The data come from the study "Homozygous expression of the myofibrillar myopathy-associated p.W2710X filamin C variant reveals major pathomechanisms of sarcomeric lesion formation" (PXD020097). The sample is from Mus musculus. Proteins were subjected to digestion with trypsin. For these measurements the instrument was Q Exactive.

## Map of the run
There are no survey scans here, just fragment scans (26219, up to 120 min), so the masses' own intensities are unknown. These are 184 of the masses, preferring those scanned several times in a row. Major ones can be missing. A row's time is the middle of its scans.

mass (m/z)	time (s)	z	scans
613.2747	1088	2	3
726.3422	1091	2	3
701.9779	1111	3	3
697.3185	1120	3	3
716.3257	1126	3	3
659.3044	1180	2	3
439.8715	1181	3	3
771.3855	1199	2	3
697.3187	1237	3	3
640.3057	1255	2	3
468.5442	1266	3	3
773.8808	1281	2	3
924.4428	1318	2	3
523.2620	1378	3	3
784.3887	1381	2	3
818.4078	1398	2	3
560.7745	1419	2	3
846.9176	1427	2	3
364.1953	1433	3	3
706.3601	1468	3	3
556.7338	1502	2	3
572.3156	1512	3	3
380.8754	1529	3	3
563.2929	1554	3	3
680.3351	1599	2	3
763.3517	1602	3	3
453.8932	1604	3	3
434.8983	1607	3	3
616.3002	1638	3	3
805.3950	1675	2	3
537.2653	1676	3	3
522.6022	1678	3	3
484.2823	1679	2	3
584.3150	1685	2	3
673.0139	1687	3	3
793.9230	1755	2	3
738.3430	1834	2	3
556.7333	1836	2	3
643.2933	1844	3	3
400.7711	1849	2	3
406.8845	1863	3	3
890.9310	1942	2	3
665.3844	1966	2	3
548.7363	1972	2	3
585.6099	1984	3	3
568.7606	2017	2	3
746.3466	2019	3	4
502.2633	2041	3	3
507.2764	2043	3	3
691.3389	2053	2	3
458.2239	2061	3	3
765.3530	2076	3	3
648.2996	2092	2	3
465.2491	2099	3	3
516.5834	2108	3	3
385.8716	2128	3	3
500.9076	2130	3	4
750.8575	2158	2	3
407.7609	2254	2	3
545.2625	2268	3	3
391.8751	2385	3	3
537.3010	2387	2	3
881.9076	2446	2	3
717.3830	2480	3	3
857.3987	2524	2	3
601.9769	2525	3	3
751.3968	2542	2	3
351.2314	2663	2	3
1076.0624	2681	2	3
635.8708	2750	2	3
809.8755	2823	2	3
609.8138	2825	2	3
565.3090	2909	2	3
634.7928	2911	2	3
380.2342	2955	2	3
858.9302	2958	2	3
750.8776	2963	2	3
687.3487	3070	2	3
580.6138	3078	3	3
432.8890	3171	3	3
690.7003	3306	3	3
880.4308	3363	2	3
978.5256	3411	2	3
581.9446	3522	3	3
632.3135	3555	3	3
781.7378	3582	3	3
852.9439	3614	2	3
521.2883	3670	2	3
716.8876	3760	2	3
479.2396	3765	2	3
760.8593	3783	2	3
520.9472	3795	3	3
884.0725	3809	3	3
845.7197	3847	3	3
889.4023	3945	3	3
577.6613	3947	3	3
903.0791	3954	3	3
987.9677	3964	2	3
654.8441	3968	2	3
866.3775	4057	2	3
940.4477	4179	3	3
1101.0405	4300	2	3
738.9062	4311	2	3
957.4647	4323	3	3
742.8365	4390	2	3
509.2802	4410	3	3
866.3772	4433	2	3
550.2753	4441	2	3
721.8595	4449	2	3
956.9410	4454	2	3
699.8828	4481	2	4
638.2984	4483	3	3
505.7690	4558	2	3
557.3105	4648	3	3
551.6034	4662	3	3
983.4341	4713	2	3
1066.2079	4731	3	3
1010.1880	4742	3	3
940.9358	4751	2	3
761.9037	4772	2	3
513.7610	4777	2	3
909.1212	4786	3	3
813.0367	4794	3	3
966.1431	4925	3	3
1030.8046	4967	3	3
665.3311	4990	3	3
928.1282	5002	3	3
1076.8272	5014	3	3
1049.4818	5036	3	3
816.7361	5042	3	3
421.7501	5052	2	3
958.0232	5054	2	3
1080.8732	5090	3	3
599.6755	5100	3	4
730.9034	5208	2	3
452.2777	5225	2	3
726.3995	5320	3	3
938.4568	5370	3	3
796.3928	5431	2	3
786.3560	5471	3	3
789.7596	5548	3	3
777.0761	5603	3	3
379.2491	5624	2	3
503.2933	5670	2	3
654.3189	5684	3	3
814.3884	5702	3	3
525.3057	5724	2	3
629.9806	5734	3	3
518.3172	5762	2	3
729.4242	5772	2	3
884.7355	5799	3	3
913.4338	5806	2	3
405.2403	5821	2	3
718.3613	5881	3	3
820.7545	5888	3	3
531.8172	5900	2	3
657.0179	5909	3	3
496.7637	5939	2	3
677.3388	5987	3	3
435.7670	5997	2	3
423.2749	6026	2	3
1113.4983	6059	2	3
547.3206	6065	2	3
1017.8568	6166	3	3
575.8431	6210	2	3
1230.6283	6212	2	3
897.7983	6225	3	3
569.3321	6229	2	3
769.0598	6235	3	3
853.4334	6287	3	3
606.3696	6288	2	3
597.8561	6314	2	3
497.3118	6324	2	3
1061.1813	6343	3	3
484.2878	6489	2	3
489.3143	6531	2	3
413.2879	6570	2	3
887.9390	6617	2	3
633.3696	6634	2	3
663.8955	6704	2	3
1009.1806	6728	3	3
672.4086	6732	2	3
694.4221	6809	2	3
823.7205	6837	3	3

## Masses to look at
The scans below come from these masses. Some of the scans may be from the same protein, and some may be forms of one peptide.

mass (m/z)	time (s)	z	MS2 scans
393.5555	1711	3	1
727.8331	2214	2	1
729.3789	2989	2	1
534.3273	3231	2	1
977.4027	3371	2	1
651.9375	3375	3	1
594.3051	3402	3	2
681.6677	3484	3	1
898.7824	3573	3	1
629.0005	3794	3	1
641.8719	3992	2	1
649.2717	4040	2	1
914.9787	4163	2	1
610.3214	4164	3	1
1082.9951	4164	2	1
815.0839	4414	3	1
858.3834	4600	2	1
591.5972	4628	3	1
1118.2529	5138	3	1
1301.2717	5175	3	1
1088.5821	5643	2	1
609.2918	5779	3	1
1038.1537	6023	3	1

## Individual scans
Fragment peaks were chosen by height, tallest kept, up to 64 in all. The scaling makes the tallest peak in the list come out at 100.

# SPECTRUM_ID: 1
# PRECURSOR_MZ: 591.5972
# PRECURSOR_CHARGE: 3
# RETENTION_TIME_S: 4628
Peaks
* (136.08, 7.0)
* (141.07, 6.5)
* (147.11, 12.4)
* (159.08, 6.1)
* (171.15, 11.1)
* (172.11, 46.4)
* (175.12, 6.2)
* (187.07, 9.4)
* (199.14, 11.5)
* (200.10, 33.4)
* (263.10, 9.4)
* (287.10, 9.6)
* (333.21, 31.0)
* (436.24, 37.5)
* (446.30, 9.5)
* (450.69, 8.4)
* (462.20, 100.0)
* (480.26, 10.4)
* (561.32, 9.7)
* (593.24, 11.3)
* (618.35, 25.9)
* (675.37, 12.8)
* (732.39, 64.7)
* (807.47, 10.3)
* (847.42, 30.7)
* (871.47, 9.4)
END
ID: [Carbamidomethyl]-AAFDMFDADGGGDISVK [favoured, 75%]
Protein: Troponin C, skeletal muscle (Tnnc2, P20801), if the peptide is right
Assigned peaks: 147.11: y1, 159.08: int(DA-CO), 172.11: a2, 187.07: int(DA), 200.10: b2, 263.10: int(FD), 287.10: int(DGGG), 333.21: y3, 446.30: y4, 462.20: b4, 561.32: y5, 593.24: b5, 618.35: y6, 675.37: y7, 732.39: y8, 847.42: y9

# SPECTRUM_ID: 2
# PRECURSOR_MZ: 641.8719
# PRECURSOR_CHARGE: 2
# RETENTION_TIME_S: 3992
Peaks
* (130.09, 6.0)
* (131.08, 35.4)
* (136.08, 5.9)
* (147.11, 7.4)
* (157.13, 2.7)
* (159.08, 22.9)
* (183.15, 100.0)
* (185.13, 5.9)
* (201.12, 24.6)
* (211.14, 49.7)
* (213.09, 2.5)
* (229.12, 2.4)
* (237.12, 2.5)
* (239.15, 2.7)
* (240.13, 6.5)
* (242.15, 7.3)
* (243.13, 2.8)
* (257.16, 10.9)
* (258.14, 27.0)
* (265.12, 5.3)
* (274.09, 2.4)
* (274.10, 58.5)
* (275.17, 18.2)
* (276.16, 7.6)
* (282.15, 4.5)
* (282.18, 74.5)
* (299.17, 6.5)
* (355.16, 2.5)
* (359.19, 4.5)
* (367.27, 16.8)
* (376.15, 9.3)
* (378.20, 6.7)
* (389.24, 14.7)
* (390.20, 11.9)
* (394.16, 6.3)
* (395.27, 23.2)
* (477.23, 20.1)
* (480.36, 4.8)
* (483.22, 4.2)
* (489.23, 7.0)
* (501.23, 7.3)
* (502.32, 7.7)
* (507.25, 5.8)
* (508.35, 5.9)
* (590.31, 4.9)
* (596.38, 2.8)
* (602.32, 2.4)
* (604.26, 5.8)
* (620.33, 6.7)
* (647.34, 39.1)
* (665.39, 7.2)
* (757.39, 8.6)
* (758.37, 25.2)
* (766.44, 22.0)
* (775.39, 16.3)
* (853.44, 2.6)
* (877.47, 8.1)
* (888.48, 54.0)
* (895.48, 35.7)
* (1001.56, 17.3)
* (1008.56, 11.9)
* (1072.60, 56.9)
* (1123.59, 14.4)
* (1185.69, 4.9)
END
ID: PIAILQGLSDQK [secure, 99%]
Protein: Titin (Ttn, A2ASS6)
Assigned peaks: 130.09: y1-NH3, 147.11: y1, 157.13: int(IA-CO), 183.15: a2, 185.13: int(IA), 201.12: int(LS), 211.14: b2, 242.15: int(LQ), 257.16: y2-H2O, 258.14: y2-NH3, 275.17: y2, 282.18: b3, 299.17: int(LQG), 367.27: a4, 390.20: y3, 395.27: b4, 477.23: y4, 480.36: a5, 508.35: b5, 590.31: y5, 647.34: y6, 757.39: y7-H2O, 758.37: y7-NH3, 775.39: y7, 888.48: y8, 1001.56: y9, 1072.60: y10, 1185.69: y11

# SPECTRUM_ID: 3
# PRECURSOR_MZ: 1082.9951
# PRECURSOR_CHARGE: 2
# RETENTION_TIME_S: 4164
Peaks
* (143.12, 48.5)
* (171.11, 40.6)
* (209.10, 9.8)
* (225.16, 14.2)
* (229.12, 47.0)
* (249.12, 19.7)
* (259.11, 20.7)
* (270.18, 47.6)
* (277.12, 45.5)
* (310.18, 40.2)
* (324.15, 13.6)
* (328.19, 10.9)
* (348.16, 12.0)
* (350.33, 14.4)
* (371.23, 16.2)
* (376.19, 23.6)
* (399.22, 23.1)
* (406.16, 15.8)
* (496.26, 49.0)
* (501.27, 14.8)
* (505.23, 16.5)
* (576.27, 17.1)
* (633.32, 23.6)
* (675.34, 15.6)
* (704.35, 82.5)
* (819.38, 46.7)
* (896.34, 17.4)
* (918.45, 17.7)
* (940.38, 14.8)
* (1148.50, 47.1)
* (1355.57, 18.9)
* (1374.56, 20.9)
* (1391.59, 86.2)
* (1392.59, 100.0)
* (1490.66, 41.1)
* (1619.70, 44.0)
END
ID: AVVEFEVNEDDVDAHWYK [secure, 99%]
Protein: Titin (Ttn, A2ASS6)
Assigned peaks: 143.12: a2, 171.11: b2, 209.10: int(AH), 229.12: int(VE), 249.12: int(EF-CO), 259.11: int(EF-H2O), 270.18: b3, 277.12: int(EF), 310.18: y2, 324.15: int(HW), 328.19: int(VVE), 371.23: a4, 376.19: int(VEF), 399.22: b4, 406.16: int(EFE), 496.26: y3, 505.23: int(VEFE), 633.32: y4, 675.34: b6, 704.35: y5, 819.38: y6, 918.45: y7, 1148.50: y9, 1374.56: y11-NH3, 1391.59: y11, 1392.59: y11 13C, 1490.66: y12, 1619.70: y13

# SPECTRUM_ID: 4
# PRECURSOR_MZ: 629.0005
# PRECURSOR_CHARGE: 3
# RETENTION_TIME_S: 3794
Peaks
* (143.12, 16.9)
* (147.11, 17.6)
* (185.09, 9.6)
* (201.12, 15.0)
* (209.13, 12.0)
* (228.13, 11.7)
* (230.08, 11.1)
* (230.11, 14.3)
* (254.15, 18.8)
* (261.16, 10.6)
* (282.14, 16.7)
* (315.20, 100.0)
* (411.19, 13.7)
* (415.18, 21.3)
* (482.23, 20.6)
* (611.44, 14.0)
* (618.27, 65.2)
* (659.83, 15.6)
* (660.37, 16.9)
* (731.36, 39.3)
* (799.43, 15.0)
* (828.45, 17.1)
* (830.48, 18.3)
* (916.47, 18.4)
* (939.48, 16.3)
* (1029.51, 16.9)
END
ID: [Carbamidomethyl]-ATSTAELVVQGEEVVPAK [uncertain, 40%]
Protein: Titin (Ttn, A2ASS6), if the peptide is right
Assigned peaks: 147.11: y1, 201.12: y2-NH3, 228.13: int(VQ), 230.11: b2, 315.20: y3, 415.18: int(GEEV), 618.27: b6, 731.36: b7, 828.45: y8, 939.48: y9-NH3

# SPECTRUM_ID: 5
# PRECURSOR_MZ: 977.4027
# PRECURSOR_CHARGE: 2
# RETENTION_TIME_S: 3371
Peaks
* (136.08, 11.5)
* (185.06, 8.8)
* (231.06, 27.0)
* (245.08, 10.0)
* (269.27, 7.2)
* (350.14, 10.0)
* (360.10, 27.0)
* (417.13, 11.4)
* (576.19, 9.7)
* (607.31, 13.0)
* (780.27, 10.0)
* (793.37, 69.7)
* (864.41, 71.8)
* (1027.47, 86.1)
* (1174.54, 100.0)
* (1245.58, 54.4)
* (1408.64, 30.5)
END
ID: DDEGEYAFYAGENTTSGK [secure, 99%]
Protein: Titin (Ttn, A2ASS6)
Assigned peaks: 136.08: immonium Y, 231.06: b2, 245.08: int(DE), 350.14: int(GEY), 360.10: b3, 417.13: b4, 607.31: y6, 780.27: b7, 793.37: y8, 864.41: y9, 1027.47: y10, 1174.54: y11, 1245.58: y12, 1408.64: y13

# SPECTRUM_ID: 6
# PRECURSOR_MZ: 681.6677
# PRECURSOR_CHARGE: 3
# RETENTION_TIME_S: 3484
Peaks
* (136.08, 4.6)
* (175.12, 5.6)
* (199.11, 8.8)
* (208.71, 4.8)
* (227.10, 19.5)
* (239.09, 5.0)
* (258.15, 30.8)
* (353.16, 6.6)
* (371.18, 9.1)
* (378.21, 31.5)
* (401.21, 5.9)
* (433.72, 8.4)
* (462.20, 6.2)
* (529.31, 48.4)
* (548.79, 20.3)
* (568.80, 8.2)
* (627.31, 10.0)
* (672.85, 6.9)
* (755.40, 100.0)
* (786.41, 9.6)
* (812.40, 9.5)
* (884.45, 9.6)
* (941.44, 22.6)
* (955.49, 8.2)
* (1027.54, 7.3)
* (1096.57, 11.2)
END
ID: C[Pyro-carbamidomethyl]KVNVEVEFAEPEPERK [uncertain, 40%]
Protein: Titin (Ttn, A2ASS6), if the peptide is right
Assigned peaks: 199.11: int(EP-CO), 227.10: int(EP), 353.16: b3-H2O, 371.18: b3, 378.21: y6(2+), 433.72: y7-H2O(2+), 529.31: y4, 755.40: y6, 812.40: b7, 884.45: y7, 941.44: b8, 955.49: y8

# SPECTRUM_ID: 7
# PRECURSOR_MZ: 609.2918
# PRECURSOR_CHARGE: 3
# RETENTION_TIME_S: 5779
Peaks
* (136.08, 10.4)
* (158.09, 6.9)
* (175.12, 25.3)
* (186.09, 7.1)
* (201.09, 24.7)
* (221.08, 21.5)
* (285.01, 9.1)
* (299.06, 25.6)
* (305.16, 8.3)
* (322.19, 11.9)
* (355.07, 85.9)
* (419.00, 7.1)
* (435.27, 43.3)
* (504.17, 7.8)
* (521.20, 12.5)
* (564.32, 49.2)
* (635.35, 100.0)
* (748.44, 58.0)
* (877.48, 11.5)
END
ID: NADGYIDAEELAEIFR [secure, 99%]
Protein: Troponin C, skeletal muscle (Tnnc2, P20801)
Assigned peaks: 136.08: immonium Y, 158.09: a2, 175.12: y1, 186.09: b2, 201.09: int(AE), 305.16: y2-NH3, 322.19: y2, 435.27: y3, 504.17: b5-NH3, 521.20: b5, 564.32: y4, 635.35: y5, 748.44: y6, 877.48: y7

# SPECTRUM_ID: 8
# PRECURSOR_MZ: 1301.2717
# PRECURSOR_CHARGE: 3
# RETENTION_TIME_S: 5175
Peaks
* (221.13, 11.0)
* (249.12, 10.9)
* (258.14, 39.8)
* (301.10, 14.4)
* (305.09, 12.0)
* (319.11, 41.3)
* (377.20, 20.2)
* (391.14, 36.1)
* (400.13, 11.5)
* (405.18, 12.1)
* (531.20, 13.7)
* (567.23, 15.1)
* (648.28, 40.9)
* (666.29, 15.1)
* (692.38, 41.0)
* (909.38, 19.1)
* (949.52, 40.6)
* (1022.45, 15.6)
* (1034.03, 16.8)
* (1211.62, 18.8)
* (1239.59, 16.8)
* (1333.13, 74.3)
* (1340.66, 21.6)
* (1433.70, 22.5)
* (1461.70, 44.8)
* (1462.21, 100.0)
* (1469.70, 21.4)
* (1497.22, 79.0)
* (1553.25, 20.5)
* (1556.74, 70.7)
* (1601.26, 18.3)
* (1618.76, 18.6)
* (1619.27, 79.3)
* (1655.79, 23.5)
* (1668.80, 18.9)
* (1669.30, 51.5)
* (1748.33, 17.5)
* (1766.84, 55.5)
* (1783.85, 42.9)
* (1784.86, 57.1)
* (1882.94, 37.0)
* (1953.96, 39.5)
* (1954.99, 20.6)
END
ID: FTC[Carbamidomethyl]SAVNEAGTVSTSC[Carbamidomethyl]YLAVQVSEEFDKETTLTEK [secure, 99%]
Protein: Titin (Ttn, A2ASS6)
Assigned peaks: 221.13: a2, 249.12: b2, 258.14: y2-H2O, 301.10: int(C[Carbamidomethyl]SA-H2O), 319.11: int(C[Carbamidomethyl]SA), 377.20: y3, 391.14: b3-H2O, 567.23: b5, 648.28: b6-H2O, 666.29: b6, 692.38: y6, 909.38: b8, 949.52: y8, 1034.03: y18(2+), 1211.62: y10, 1333.13: y23(2+), 1340.66: y11, 1461.70: y26(2+), 1462.21: y26(2+) 13C, 1469.70: y12, 1497.22: y27(2+), 1553.25: y28-NH3(2+), 1556.74: y13, 1618.76: y29(2+), 1655.79: y14, 1766.84: y15-NH3, 1783.85: y15, 1784.86: y15 13C, 1882.94: y16, 1953.96: y17

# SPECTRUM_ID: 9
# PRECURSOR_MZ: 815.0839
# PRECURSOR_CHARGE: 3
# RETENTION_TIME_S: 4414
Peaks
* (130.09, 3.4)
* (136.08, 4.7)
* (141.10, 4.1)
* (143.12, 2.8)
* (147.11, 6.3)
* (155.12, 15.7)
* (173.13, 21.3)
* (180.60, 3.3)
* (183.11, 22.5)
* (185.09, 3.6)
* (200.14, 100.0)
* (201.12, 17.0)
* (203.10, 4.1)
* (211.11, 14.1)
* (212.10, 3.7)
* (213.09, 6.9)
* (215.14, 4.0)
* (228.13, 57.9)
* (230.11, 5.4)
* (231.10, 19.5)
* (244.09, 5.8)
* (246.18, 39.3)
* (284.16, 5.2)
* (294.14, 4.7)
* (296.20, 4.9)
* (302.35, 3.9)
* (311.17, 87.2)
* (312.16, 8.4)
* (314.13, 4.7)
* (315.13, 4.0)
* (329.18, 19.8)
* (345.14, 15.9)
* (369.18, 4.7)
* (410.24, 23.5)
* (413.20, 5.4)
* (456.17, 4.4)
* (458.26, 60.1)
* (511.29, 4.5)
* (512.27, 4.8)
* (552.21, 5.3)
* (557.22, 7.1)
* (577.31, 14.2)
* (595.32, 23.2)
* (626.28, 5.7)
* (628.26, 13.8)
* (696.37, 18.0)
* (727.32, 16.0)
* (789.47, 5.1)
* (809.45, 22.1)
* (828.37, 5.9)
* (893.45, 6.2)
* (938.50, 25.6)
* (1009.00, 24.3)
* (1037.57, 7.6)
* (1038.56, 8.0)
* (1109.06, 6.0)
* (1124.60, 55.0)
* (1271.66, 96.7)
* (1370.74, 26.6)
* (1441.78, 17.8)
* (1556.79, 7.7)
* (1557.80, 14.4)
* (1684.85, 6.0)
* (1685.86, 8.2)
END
ID: NLTVTETQDAVFSVELTHPDVK [secure, 99%]
Protein: Titin (Ttn, A2ASS6)
Assigned peaks: 130.09: y1-NH3, 147.11: y1, 173.13: int(TV-CO), 183.11: int(TV-H2O), 185.09: int(PD-CO), 200.14: a2, 201.12: int(TV), 203.10: int(TE-CO), 211.11: b2-NH3, 212.10: int(TQ-H2O), 213.09: int(PD), 215.14: int(LT), 228.13: b2, 230.11: int(TQ), 231.10: int(TE), 244.09: int(QD), 246.18: y2, 311.17: b3-H2O, 312.16: b3-NH3, 315.13: int(QDA), 329.18: b3, 345.14: int(TQD), 410.24: b4-H2O, 458.26: y4, 511.29: b5-H2O, 512.27: b5-NH3, 577.31: y5-H2O, 595.32: y5, 696.37: y6, 809.45: y7, 893.45: y16(2+), 938.50: y8, 1037.57: y9, 1038.56: y9 13C, 1124.60: y10, 1271.66: y11, 1370.74: y12, 1441.78: y13, 1556.79: y14, 1557.80: y14 13C, 1684.85: y15, 1685.86: y15 13C

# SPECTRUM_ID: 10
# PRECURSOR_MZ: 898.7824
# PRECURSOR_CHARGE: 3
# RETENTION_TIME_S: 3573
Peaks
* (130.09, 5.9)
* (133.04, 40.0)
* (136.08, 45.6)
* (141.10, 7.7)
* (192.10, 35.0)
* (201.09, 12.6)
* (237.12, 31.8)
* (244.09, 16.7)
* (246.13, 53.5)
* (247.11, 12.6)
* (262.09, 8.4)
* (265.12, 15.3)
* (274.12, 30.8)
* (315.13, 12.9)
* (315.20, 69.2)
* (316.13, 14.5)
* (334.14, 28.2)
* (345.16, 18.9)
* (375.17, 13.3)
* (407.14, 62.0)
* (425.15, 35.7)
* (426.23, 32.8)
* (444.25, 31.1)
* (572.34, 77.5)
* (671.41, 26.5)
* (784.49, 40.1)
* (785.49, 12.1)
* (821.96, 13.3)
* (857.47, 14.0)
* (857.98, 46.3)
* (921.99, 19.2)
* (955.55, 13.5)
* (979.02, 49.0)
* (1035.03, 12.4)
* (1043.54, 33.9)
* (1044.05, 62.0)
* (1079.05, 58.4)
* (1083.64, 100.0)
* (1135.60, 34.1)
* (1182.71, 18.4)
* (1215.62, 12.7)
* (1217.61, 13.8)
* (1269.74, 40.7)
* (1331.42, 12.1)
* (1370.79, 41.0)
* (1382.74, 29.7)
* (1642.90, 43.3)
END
ID: YTC[Carbamidomethyl]LAENEAGSQTSVGELIVKEPAK [secure, 99%]
Protein: Titin (Ttn, A2ASS6)
Assigned peaks: 130.09: y1-NH3, 133.04: immonium C(cam), 136.08: immonium Y, 201.09: int(AE), 237.12: a2, 244.09: int(EN), 246.13: int(C[Carbamidomethyl]L-CO), 247.11: b2-H2O, 262.09: int(TC[Carbamidomethyl]), 265.12: b2, 274.12: int(C[Carbamidomethyl]L), 315.13: int(AEN), 315.20: y3, 345.16: int(C[Carbamidomethyl]LA), 375.17: int(TC[Carbamidomethyl]L), 407.14: b3-H2O, 425.15: b3, 426.23: y4-H2O, 444.25: y4, 572.34: y5, 671.41: y6, 784.49: y7, 821.96: y16(2+), 857.47: y17(2+), 921.99: y18(2+), 979.02: y19(2+), 1035.03: y20-NH3(2+), 1043.54: y20(2+), 1079.05: y21(2+), 1083.64: y10, 1135.60: y22(2+), 1182.71: y11, 1215.62: y23(2+), 1269.74: y12, 1370.79: y13, 1642.90: y16

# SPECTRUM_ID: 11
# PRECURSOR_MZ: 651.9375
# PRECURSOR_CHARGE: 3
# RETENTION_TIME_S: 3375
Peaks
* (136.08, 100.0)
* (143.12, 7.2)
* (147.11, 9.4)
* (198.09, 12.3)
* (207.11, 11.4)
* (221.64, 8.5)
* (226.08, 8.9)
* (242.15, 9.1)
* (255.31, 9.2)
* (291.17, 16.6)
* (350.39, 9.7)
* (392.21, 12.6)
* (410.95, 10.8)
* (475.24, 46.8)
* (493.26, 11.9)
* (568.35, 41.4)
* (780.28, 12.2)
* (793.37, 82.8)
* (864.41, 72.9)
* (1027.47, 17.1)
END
Same neutral mass as scan 5, in a different charge state and at about the same time. The peaks in common include that scan's y8, y9 and y10.
ID: DDEGEYAFYAGENTTSGK [probable, 90%]
Protein: Titin (Ttn, A2ASS6)
Assigned peaks: 136.08: immonium Y, 147.11: y1, 291.17: y3, 392.21: y4, 493.26: y5, 793.37: y8, 864.41: y9, 1027.47: y10

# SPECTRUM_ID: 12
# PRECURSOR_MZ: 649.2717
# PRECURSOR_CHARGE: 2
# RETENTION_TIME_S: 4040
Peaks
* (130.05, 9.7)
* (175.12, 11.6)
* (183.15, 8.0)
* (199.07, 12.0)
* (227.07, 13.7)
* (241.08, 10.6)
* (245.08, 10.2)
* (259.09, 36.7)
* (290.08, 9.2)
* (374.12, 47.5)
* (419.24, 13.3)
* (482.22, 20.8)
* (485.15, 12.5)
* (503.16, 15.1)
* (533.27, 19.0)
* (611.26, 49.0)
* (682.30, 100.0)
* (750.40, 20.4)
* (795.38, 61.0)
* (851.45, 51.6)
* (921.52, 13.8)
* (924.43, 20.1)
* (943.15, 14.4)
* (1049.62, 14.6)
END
ID: [Formyl]-SEEELAEC[Carbamidomethyl]FR [probable, 90%]
Protein: Troponin C, skeletal muscle (Tnnc2, P20801)
Assigned peaks: 175.12: y1, 227.07: b2-H2O, 241.08: int(EE-H2O), 245.08: b2, 259.09: int(EE), 290.08: int(EC[Carbamidomethyl]), 374.12: b3, 482.22: y3, 485.15: b4-H2O, 503.16: b4, 611.26: y4, 682.30: y5, 795.38: y6, 924.43: y7

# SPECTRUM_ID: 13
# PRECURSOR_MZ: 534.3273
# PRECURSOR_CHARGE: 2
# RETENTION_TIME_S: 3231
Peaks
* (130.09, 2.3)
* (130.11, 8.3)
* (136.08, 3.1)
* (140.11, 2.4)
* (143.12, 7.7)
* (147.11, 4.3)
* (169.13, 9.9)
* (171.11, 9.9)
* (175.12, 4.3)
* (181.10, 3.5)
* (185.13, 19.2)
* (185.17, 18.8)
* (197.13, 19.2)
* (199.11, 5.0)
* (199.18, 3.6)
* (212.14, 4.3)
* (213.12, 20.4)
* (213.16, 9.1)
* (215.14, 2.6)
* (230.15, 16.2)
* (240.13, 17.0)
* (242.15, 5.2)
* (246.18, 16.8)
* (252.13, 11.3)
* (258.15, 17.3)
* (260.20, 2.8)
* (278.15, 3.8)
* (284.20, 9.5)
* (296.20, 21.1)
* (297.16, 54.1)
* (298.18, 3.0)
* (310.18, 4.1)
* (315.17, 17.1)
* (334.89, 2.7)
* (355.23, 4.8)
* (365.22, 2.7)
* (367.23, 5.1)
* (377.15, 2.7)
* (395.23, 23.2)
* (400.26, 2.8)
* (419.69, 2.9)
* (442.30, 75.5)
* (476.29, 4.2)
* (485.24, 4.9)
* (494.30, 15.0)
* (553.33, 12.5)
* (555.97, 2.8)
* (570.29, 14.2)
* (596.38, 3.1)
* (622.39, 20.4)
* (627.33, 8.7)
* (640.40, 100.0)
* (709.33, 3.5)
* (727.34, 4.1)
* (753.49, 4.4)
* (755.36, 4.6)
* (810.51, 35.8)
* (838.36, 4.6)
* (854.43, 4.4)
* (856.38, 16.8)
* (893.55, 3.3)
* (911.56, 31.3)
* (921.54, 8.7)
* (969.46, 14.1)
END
ID: [Carbamidomethyl]-VTGIPTPVVK [probable, 85%]
Protein: Titin (Ttn, A2ASS6)
Assigned peaks: 130.09: y1-NH3, 143.12: int(GI-CO), 147.11: y1, 169.13: int(PV-CO), 171.11: int(GI), 181.10: int(PT-H2O), 197.13: int(PV), 199.11: int(PT), 230.15: a2, 240.13: b2-H2O, 246.18: y2, 258.15: b2, 296.20: int(PVV), 297.16: b3-H2O, 298.18: int(TPV), 315.17: b3, 395.23: int(PTPV), 442.30: y4, 494.30: int(PTPVV), 622.39: y6-H2O, 640.40: y6, 753.49: y7, 810.51: y8, 893.55: y9-H2O, 911.56: y9, 921.54: b9

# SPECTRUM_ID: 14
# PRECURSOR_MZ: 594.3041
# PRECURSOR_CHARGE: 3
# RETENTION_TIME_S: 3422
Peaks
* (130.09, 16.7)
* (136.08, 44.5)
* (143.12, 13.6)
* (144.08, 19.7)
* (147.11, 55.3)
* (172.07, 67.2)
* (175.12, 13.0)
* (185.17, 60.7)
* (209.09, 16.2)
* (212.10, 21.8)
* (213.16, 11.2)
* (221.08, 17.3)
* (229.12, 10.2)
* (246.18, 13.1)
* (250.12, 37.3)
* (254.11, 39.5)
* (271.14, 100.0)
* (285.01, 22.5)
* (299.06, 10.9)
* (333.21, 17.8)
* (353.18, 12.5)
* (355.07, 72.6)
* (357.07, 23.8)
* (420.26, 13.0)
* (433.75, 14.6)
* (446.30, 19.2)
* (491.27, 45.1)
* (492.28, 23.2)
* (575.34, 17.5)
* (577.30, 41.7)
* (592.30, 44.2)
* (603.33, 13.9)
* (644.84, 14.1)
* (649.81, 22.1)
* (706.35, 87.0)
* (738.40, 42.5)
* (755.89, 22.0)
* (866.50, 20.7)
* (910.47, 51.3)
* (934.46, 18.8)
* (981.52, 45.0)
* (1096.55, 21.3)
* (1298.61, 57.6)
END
ID: NGVVLDSN[Deamidated]DKYEISVK [secure, 99%]
Protein: Titin (Ttn, A2ASS6)
Assigned peaks: 130.09: y1-NH3, 136.08: immonium Y, 144.08: a2, 147.11: y1, 172.07: b2, 185.17: int(VL-CO), 213.16: int(VL), 229.12: int(LD), 246.18: y2, 254.11: b3-NH3, 271.14: b3, 333.21: y3, 353.18: b4-NH3, 433.75: y7(2+), 446.30: y4, 491.27: y8(2+), 575.34: y5, 592.30: y10(2+), 649.81: y11(2+), 706.35: y12(2+), 738.40: y6, 755.89: y13(2+), 866.50: y7, 981.52: y8, 1096.55: y9, 1298.61: y11

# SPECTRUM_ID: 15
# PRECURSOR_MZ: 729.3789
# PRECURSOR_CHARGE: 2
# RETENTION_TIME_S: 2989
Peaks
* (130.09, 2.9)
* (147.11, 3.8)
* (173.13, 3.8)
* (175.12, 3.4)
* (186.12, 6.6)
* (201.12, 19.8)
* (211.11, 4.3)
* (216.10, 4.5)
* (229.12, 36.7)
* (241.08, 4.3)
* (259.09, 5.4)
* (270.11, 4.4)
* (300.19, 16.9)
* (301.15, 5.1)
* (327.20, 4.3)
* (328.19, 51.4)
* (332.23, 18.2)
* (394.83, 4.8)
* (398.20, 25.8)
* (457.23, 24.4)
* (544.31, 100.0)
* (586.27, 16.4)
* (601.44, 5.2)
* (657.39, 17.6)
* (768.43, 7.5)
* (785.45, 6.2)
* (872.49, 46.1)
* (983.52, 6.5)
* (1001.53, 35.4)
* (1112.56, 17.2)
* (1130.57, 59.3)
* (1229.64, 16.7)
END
ID: [Formyl]-SLVEESQLPDGKK [probable, 90%]
Protein: Titin (Ttn, A2ASS6)
Assigned peaks: 130.09: y1-NH3, 147.11: y1, 186.12: int(GK), 201.12: a2, 211.11: b2-H2O, 216.10: int(SQ), 229.12: b2, 241.08: int(EE-H2O), 259.09: int(EE), 270.11: int(PDG), 300.19: a3, 301.15: int(DGK), 328.19: b3, 332.23: y3, 398.20: int(PDGK), 457.23: b4, 544.31: y5, 586.27: b5, 657.39: y6, 768.43: y7-NH3, 785.45: y7, 872.49: y8, 983.52: y9-H2O, 1001.53: y9, 1112.56: y10-H2O, 1130.57: y10, 1229.64: y11

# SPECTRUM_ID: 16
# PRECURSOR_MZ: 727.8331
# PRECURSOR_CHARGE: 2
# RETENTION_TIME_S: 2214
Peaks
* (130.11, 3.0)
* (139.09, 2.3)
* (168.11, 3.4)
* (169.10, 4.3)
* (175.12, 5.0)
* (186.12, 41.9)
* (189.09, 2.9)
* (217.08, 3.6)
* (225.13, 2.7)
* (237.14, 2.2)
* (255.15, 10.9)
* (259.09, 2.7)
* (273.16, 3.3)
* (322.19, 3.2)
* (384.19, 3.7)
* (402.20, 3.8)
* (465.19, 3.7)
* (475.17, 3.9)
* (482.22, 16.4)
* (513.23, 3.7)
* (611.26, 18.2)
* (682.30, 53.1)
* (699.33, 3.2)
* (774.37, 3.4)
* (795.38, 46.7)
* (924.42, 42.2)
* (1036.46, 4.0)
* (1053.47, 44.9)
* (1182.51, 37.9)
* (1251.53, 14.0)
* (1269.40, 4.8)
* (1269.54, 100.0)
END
Against scan 12, this peptide measures about 157.12 Da heavier. Recurring here: that scan's y1, y3, y4, y5, y6 and y7. Moved by the same mass: scan 12's b2 to 402.20 (b4 here).
ID: GKSEEELAEC[Carbamidomethyl]FR [secure, 99%]
Protein: Troponin C, skeletal muscle (Tnnc2, P20801)
Assigned peaks: 168.11: b2-H2O, 169.10: b2-NH3, 175.12: y1, 186.12: b2, 189.09: int(SE-CO), 217.08: int(SE), 255.15: b3-H2O, 259.09: int(EE), 273.16: b3, 322.19: y2, 384.19: b4-H2O, 402.20: b4, 465.19: y3-NH3, 475.17: int(SEEE), 482.22: y3, 513.23: b5-H2O, 611.26: y4, 682.30: y5, 699.33: y11(2+), 795.38: y6, 924.42: y7, 1053.47: y8, 1182.51: y9, 1251.53: y10-H2O, 1269.54: y10

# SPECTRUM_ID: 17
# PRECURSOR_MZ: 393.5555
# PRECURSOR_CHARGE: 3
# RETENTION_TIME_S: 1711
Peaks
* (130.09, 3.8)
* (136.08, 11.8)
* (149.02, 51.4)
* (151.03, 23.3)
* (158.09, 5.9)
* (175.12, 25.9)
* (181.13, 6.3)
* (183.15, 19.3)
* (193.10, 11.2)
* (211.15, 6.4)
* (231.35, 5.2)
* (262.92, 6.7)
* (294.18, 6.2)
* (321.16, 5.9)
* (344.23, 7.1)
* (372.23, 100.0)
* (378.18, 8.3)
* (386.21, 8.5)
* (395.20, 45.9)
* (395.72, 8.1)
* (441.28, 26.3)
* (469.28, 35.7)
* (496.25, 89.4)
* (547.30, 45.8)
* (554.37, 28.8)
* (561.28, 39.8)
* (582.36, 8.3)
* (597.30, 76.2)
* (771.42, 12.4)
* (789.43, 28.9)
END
ID: KSGVPLTTGYR [secure, 99%]
Protein: Titin (Ttn, A2ASS6)
Assigned peaks: 136.08: immonium Y, 158.09: y1-NH3, 175.12: y1, 183.15: int(PL-CO), 211.15: int(PL), 321.16: y2-NH3, 344.23: a4, 372.23: b4, 378.18: y3-NH3, 395.20: y3, 441.28: a5, 469.28: b5, 496.25: y4, 554.37: a6, 582.36: b6, 597.30: y5, 789.43: y7-H2O

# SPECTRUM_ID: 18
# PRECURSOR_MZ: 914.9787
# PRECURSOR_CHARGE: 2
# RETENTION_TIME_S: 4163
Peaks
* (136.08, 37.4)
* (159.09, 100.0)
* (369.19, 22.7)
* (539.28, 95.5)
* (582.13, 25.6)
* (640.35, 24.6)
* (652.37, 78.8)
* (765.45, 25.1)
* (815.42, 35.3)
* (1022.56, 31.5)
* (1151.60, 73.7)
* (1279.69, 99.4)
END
ID: ISWYKEEQLLSTGFK [probable, 90%]
Protein: Titin (Ttn, A2ASS6)
Assigned peaks: 136.08: immonium Y, 159.09: immonium W, 369.19: b3-H2O, 539.28: y5, 640.35: y11(2+), 652.37: y6, 765.45: y7, 1022.56: y9, 1151.60: y10, 1279.69: y11

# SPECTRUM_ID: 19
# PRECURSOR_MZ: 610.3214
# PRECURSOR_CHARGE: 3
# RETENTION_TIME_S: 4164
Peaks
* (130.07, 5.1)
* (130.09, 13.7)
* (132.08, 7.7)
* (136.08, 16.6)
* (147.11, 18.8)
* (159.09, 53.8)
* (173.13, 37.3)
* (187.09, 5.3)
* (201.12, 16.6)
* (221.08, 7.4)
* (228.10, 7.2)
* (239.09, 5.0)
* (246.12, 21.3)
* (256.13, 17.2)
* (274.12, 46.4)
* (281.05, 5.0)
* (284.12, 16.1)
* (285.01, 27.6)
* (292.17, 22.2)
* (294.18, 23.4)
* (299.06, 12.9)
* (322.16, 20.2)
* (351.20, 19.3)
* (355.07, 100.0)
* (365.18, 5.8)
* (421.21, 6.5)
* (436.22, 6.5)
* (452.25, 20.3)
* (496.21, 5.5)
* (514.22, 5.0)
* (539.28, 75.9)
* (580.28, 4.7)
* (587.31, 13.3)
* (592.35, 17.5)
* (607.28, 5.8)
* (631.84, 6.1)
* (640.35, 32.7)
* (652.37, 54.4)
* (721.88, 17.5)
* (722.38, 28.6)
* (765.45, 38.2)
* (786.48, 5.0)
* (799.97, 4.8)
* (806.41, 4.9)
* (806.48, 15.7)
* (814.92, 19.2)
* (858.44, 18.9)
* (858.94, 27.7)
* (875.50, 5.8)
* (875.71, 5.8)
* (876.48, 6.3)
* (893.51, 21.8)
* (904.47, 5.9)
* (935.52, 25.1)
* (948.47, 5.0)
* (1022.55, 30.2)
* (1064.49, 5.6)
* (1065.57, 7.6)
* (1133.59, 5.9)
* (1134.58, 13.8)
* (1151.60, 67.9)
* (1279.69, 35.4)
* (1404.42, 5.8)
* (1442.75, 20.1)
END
Same neutral mass as scan 18, in a different charge state and at about the same time. Recurring here: that scan's y5, y6, y7, y9, y10, y11 and y11(2+).
ID: ISWYKEEQLLSTGFK [secure, 99%]
Protein: Titin (Ttn, A2ASS6)
Assigned peaks: 130.09: y1-NH3, 136.08: immonium Y, 147.11: y1, 159.09: immonium W, 173.13: a2, 201.12: b2, 246.12: int(SW-CO), 274.12: int(SW), 292.17: int(YK), 294.18: y2, 351.20: y3, 421.21: int(YKE), 452.25: y4, 539.28: y5, 607.28: int(WYKE), 631.84: y11-NH3(2+), 640.35: y11(2+), 652.37: y6, 721.88: y12(2+), 722.38: y12(2+) 13C, 765.45: y7, 806.41: y13-NH3(2+), 814.92: y13(2+), 858.44: y14(2+), 858.94: y14(2+) 13C, 875.50: y8-H2O, 876.48: y8-NH3, 893.51: y8, 1022.55: y9, 1133.59: y10-H2O, 1134.58: y10-NH3, 1151.60: y10, 1279.69: y11, 1442.75: y12

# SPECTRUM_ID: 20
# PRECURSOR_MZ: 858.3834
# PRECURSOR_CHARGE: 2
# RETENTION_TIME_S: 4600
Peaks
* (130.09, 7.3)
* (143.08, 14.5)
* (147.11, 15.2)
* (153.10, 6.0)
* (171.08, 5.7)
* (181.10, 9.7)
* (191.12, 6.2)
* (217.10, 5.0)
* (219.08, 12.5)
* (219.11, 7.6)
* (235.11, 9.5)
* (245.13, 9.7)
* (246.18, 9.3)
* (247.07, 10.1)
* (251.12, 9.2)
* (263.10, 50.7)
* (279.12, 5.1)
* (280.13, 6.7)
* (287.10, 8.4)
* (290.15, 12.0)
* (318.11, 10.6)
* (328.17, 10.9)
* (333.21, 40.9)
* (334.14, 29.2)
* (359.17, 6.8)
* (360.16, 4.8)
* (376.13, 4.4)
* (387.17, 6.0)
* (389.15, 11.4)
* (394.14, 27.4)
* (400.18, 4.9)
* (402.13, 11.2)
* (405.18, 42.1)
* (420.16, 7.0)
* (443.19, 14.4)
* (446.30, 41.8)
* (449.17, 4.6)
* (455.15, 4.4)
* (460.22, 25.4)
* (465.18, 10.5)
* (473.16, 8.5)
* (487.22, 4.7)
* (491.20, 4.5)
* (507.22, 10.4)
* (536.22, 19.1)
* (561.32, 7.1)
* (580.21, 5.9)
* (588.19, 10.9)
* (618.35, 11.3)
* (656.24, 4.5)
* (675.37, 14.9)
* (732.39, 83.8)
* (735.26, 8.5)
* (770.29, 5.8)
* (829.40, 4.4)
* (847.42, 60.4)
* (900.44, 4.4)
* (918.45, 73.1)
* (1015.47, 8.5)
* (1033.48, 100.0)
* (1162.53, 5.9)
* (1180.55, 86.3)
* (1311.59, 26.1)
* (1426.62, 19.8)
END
ID: AAFDMFDADGGGDISVK [secure, 99%]
Protein: Troponin C, skeletal muscle (Tnnc2, P20801)
Assigned peaks: 130.09: y1-NH3, 143.08: b2, 147.11: y1, 191.12: int(AF-CO), 219.08: int(DM-CO), 219.11: int(AF), 235.11: int(FD-CO), 246.18: y2, 247.07: int(DM), 251.12: int(MF-CO), 263.10: int(FD), 279.12: int(MF), 287.10: int(DGGG), 290.15: b3, 333.21: y3, 334.14: int(AFD), 387.17: b4-H2O, 394.14: int(FDM), 405.18: b4, 446.30: y4, 449.17: int(FDAD), 465.18: int(AFDM), 536.22: b5, 561.32: y5, 618.35: y6, 675.37: y7, 732.39: y8, 829.40: y9-H2O, 847.42: y9, 900.44: y10-H2O, 918.45: y10, 1015.47: y11-H2O, 1033.48: y11, 1162.53: y12-H2O, 1180.55: y12, 1311.59: y13, 1426.62: y14

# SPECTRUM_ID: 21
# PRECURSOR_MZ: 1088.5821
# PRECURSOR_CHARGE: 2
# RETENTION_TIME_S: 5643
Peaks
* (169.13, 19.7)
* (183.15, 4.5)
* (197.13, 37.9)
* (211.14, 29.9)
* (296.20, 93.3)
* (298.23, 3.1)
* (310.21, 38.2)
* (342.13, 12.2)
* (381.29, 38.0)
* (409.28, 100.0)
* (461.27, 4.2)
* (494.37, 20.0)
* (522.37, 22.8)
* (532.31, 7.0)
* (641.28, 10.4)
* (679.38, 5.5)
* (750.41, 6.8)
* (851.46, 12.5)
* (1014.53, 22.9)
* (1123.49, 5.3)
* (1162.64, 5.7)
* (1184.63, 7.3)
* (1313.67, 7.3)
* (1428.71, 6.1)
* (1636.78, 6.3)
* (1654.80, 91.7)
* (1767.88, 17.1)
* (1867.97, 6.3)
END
ID: IPVVLPEDEGIYTAFASNIK [secure, 99%]
Protein: Titin (Ttn, A2ASS6)
Assigned peaks: 169.13: int(PV-CO), 183.15: a2, 197.13: int(PV), 211.14: b2, 296.20: int(PVV), 310.21: b3, 342.13: int(PED), 381.29: a4, 409.28: b4, 461.27: y4, 494.37: a5, 522.37: b5, 532.31: y5, 641.28: int(PEDEGI), 679.38: y6, 750.41: y7, 851.46: y8, 1014.53: y9, 1162.64: b11, 1184.63: y11, 1313.67: y12, 1428.71: y13, 1636.78: y15-H2O, 1654.80: y15, 1767.88: y16

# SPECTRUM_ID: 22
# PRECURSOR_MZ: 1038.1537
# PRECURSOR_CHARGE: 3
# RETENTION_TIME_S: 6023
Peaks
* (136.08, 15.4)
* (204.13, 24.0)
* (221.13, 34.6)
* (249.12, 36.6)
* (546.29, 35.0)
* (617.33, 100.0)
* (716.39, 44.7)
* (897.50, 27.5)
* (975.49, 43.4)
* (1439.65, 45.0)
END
ID: TFVYLEISSFNSADVGDYEC[Carbamidomethyl]VVANEVGK [probable, 90%]
Protein: Titin (Ttn, A2ASS6)
Assigned peaks: 136.08: immonium Y, 204.13: y2, 221.13: a2, 249.12: b2, 546.29: y5, 617.33: y6, 716.39: y7, 975.49: y9, 1439.65: y13

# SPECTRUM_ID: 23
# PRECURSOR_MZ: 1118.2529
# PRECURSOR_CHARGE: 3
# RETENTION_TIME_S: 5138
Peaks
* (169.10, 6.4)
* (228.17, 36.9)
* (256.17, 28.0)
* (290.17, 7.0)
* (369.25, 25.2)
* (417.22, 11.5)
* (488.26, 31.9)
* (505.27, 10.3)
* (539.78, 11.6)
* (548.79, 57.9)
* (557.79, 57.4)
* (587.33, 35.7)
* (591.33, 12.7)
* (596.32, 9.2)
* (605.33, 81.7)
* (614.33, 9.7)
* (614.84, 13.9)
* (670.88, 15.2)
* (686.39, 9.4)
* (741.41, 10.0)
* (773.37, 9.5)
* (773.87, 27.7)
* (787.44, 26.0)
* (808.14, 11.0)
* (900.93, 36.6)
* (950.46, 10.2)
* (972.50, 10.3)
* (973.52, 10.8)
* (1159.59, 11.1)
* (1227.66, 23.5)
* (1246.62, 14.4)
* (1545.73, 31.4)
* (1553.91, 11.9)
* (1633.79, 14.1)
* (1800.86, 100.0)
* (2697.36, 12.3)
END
ID: [Carbamidomethyl]-VVIKEDGTQSLIIVPASPSDSGEWTVVAQNR [favoured, 75%]
Protein: Titin (Ttn, A2ASS6), if the peptide is right
Assigned peaks: 169.10: int(PA), 228.17: a2, 256.17: b2, 369.25: b3, 417.22: y3, 488.26: y4, 505.27: b9-H2O(2+), 548.79: b10-H2O(2+), 557.79: b10(2+), 587.33: y5, 605.33: b11-H2O(2+), 614.33: b11(2+), 614.84: b11(2+) 13C, 670.88: b12(2+), 686.39: y6, 741.41: b6, 773.37: y14(2+), 787.44: y7, 900.93: y17(2+), 950.46: y18(2+), 973.52: y8, 1159.59: y10, 1227.66: b11, 1246.62: y11, 1545.73: y14, 1800.86: y17

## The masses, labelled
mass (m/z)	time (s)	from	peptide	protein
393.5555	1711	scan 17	KSGVPLTTGYR	Ttn
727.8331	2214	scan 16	GKSEEELAEC[Carbamidomethyl]FR	Tnnc2
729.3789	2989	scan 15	[Formyl]-SLVEESQLPDGKK	Ttn
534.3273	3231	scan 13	[Carbamidomethyl]-VTGIPTPVVK	Ttn
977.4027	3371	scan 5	DDEGEYAFYAGENTTSGK	Ttn
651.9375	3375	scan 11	DDEGEYAFYAGENTTSGK	Ttn
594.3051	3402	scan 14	NGVVLDSN[Deamidated]DKYEISVK	Ttn
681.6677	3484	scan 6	C[Pyro-carbamidomethyl]KVNVEVEFAEPEPERK (only a guess)	Ttn, if the peptide is right
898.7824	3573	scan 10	YTC[Carbamidomethyl]LAENEAGSQTSVGELIVKEPAK	Ttn
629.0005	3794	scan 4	[Carbamidomethyl]-ATSTAELVVQGEEVVPAK (only a guess)	Ttn, if the peptide is right
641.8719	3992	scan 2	PIAILQGLSDQK	Ttn
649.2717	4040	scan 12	[Formyl]-SEEELAEC[Carbamidomethyl]FR	Tnnc2
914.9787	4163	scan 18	ISWYKEEQLLSTGFK	Ttn
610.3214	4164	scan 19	ISWYKEEQLLSTGFK	Ttn
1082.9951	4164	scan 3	AVVEFEVNEDDVDAHWYK	Ttn
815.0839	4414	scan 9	NLTVTETQDAVFSVELTHPDVK	Ttn
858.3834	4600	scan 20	AAFDMFDADGGGDISVK	Tnnc2
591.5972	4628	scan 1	[Carbamidomethyl]-AAFDMFDADGGGDISVK (uncertain)	Tnnc2, if the peptide is right
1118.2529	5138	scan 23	[Carbamidomethyl]-VVIKEDGTQSLIIVPASPSDSGEWTVVAQNR (uncertain)	Ttn, if the peptide is right
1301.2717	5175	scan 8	FTC[Carbamidomethyl]SAVNEAGTVSTSC[Carbamidomethyl]YLAVQVSEEFDKETTLTEK	Ttn
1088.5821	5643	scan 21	IPVVLPEDEGIYTAFASNIK	Ttn
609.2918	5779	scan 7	NADGYIDAEELAEIFR	Tnnc2
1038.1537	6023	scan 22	TFVYLEISSFNSADVGDYEC[Carbamidomethyl]VVANEVGK	Ttn

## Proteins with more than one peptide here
- Scans 2, 3, 5, 8, 9, 10, 11, 13, 14, 15, 17, 18, 19, 21 and 22: 13 peptides of Titin (Ttn, A2ASS6). These scans cover residues 127-136, 1016-1050, 1119-1129, 1353-1372, 1805-1817, 2361-2372, 2603-2620, 2721-2742, 2749-2764, 3170-3187, 3276-3290, 4772-4799 and 4882-4906 of its 35213 residues. Scans 4, 6 and 23 may belong here too.
- Scans 7, 12, 16 and 20: 4 peptides of Troponin C, skeletal muscle (Tnnc2, P20801). These scans cover residues 22-38, 90-101 and 106-121 of its 160 residues. Scan 1 may belong here too.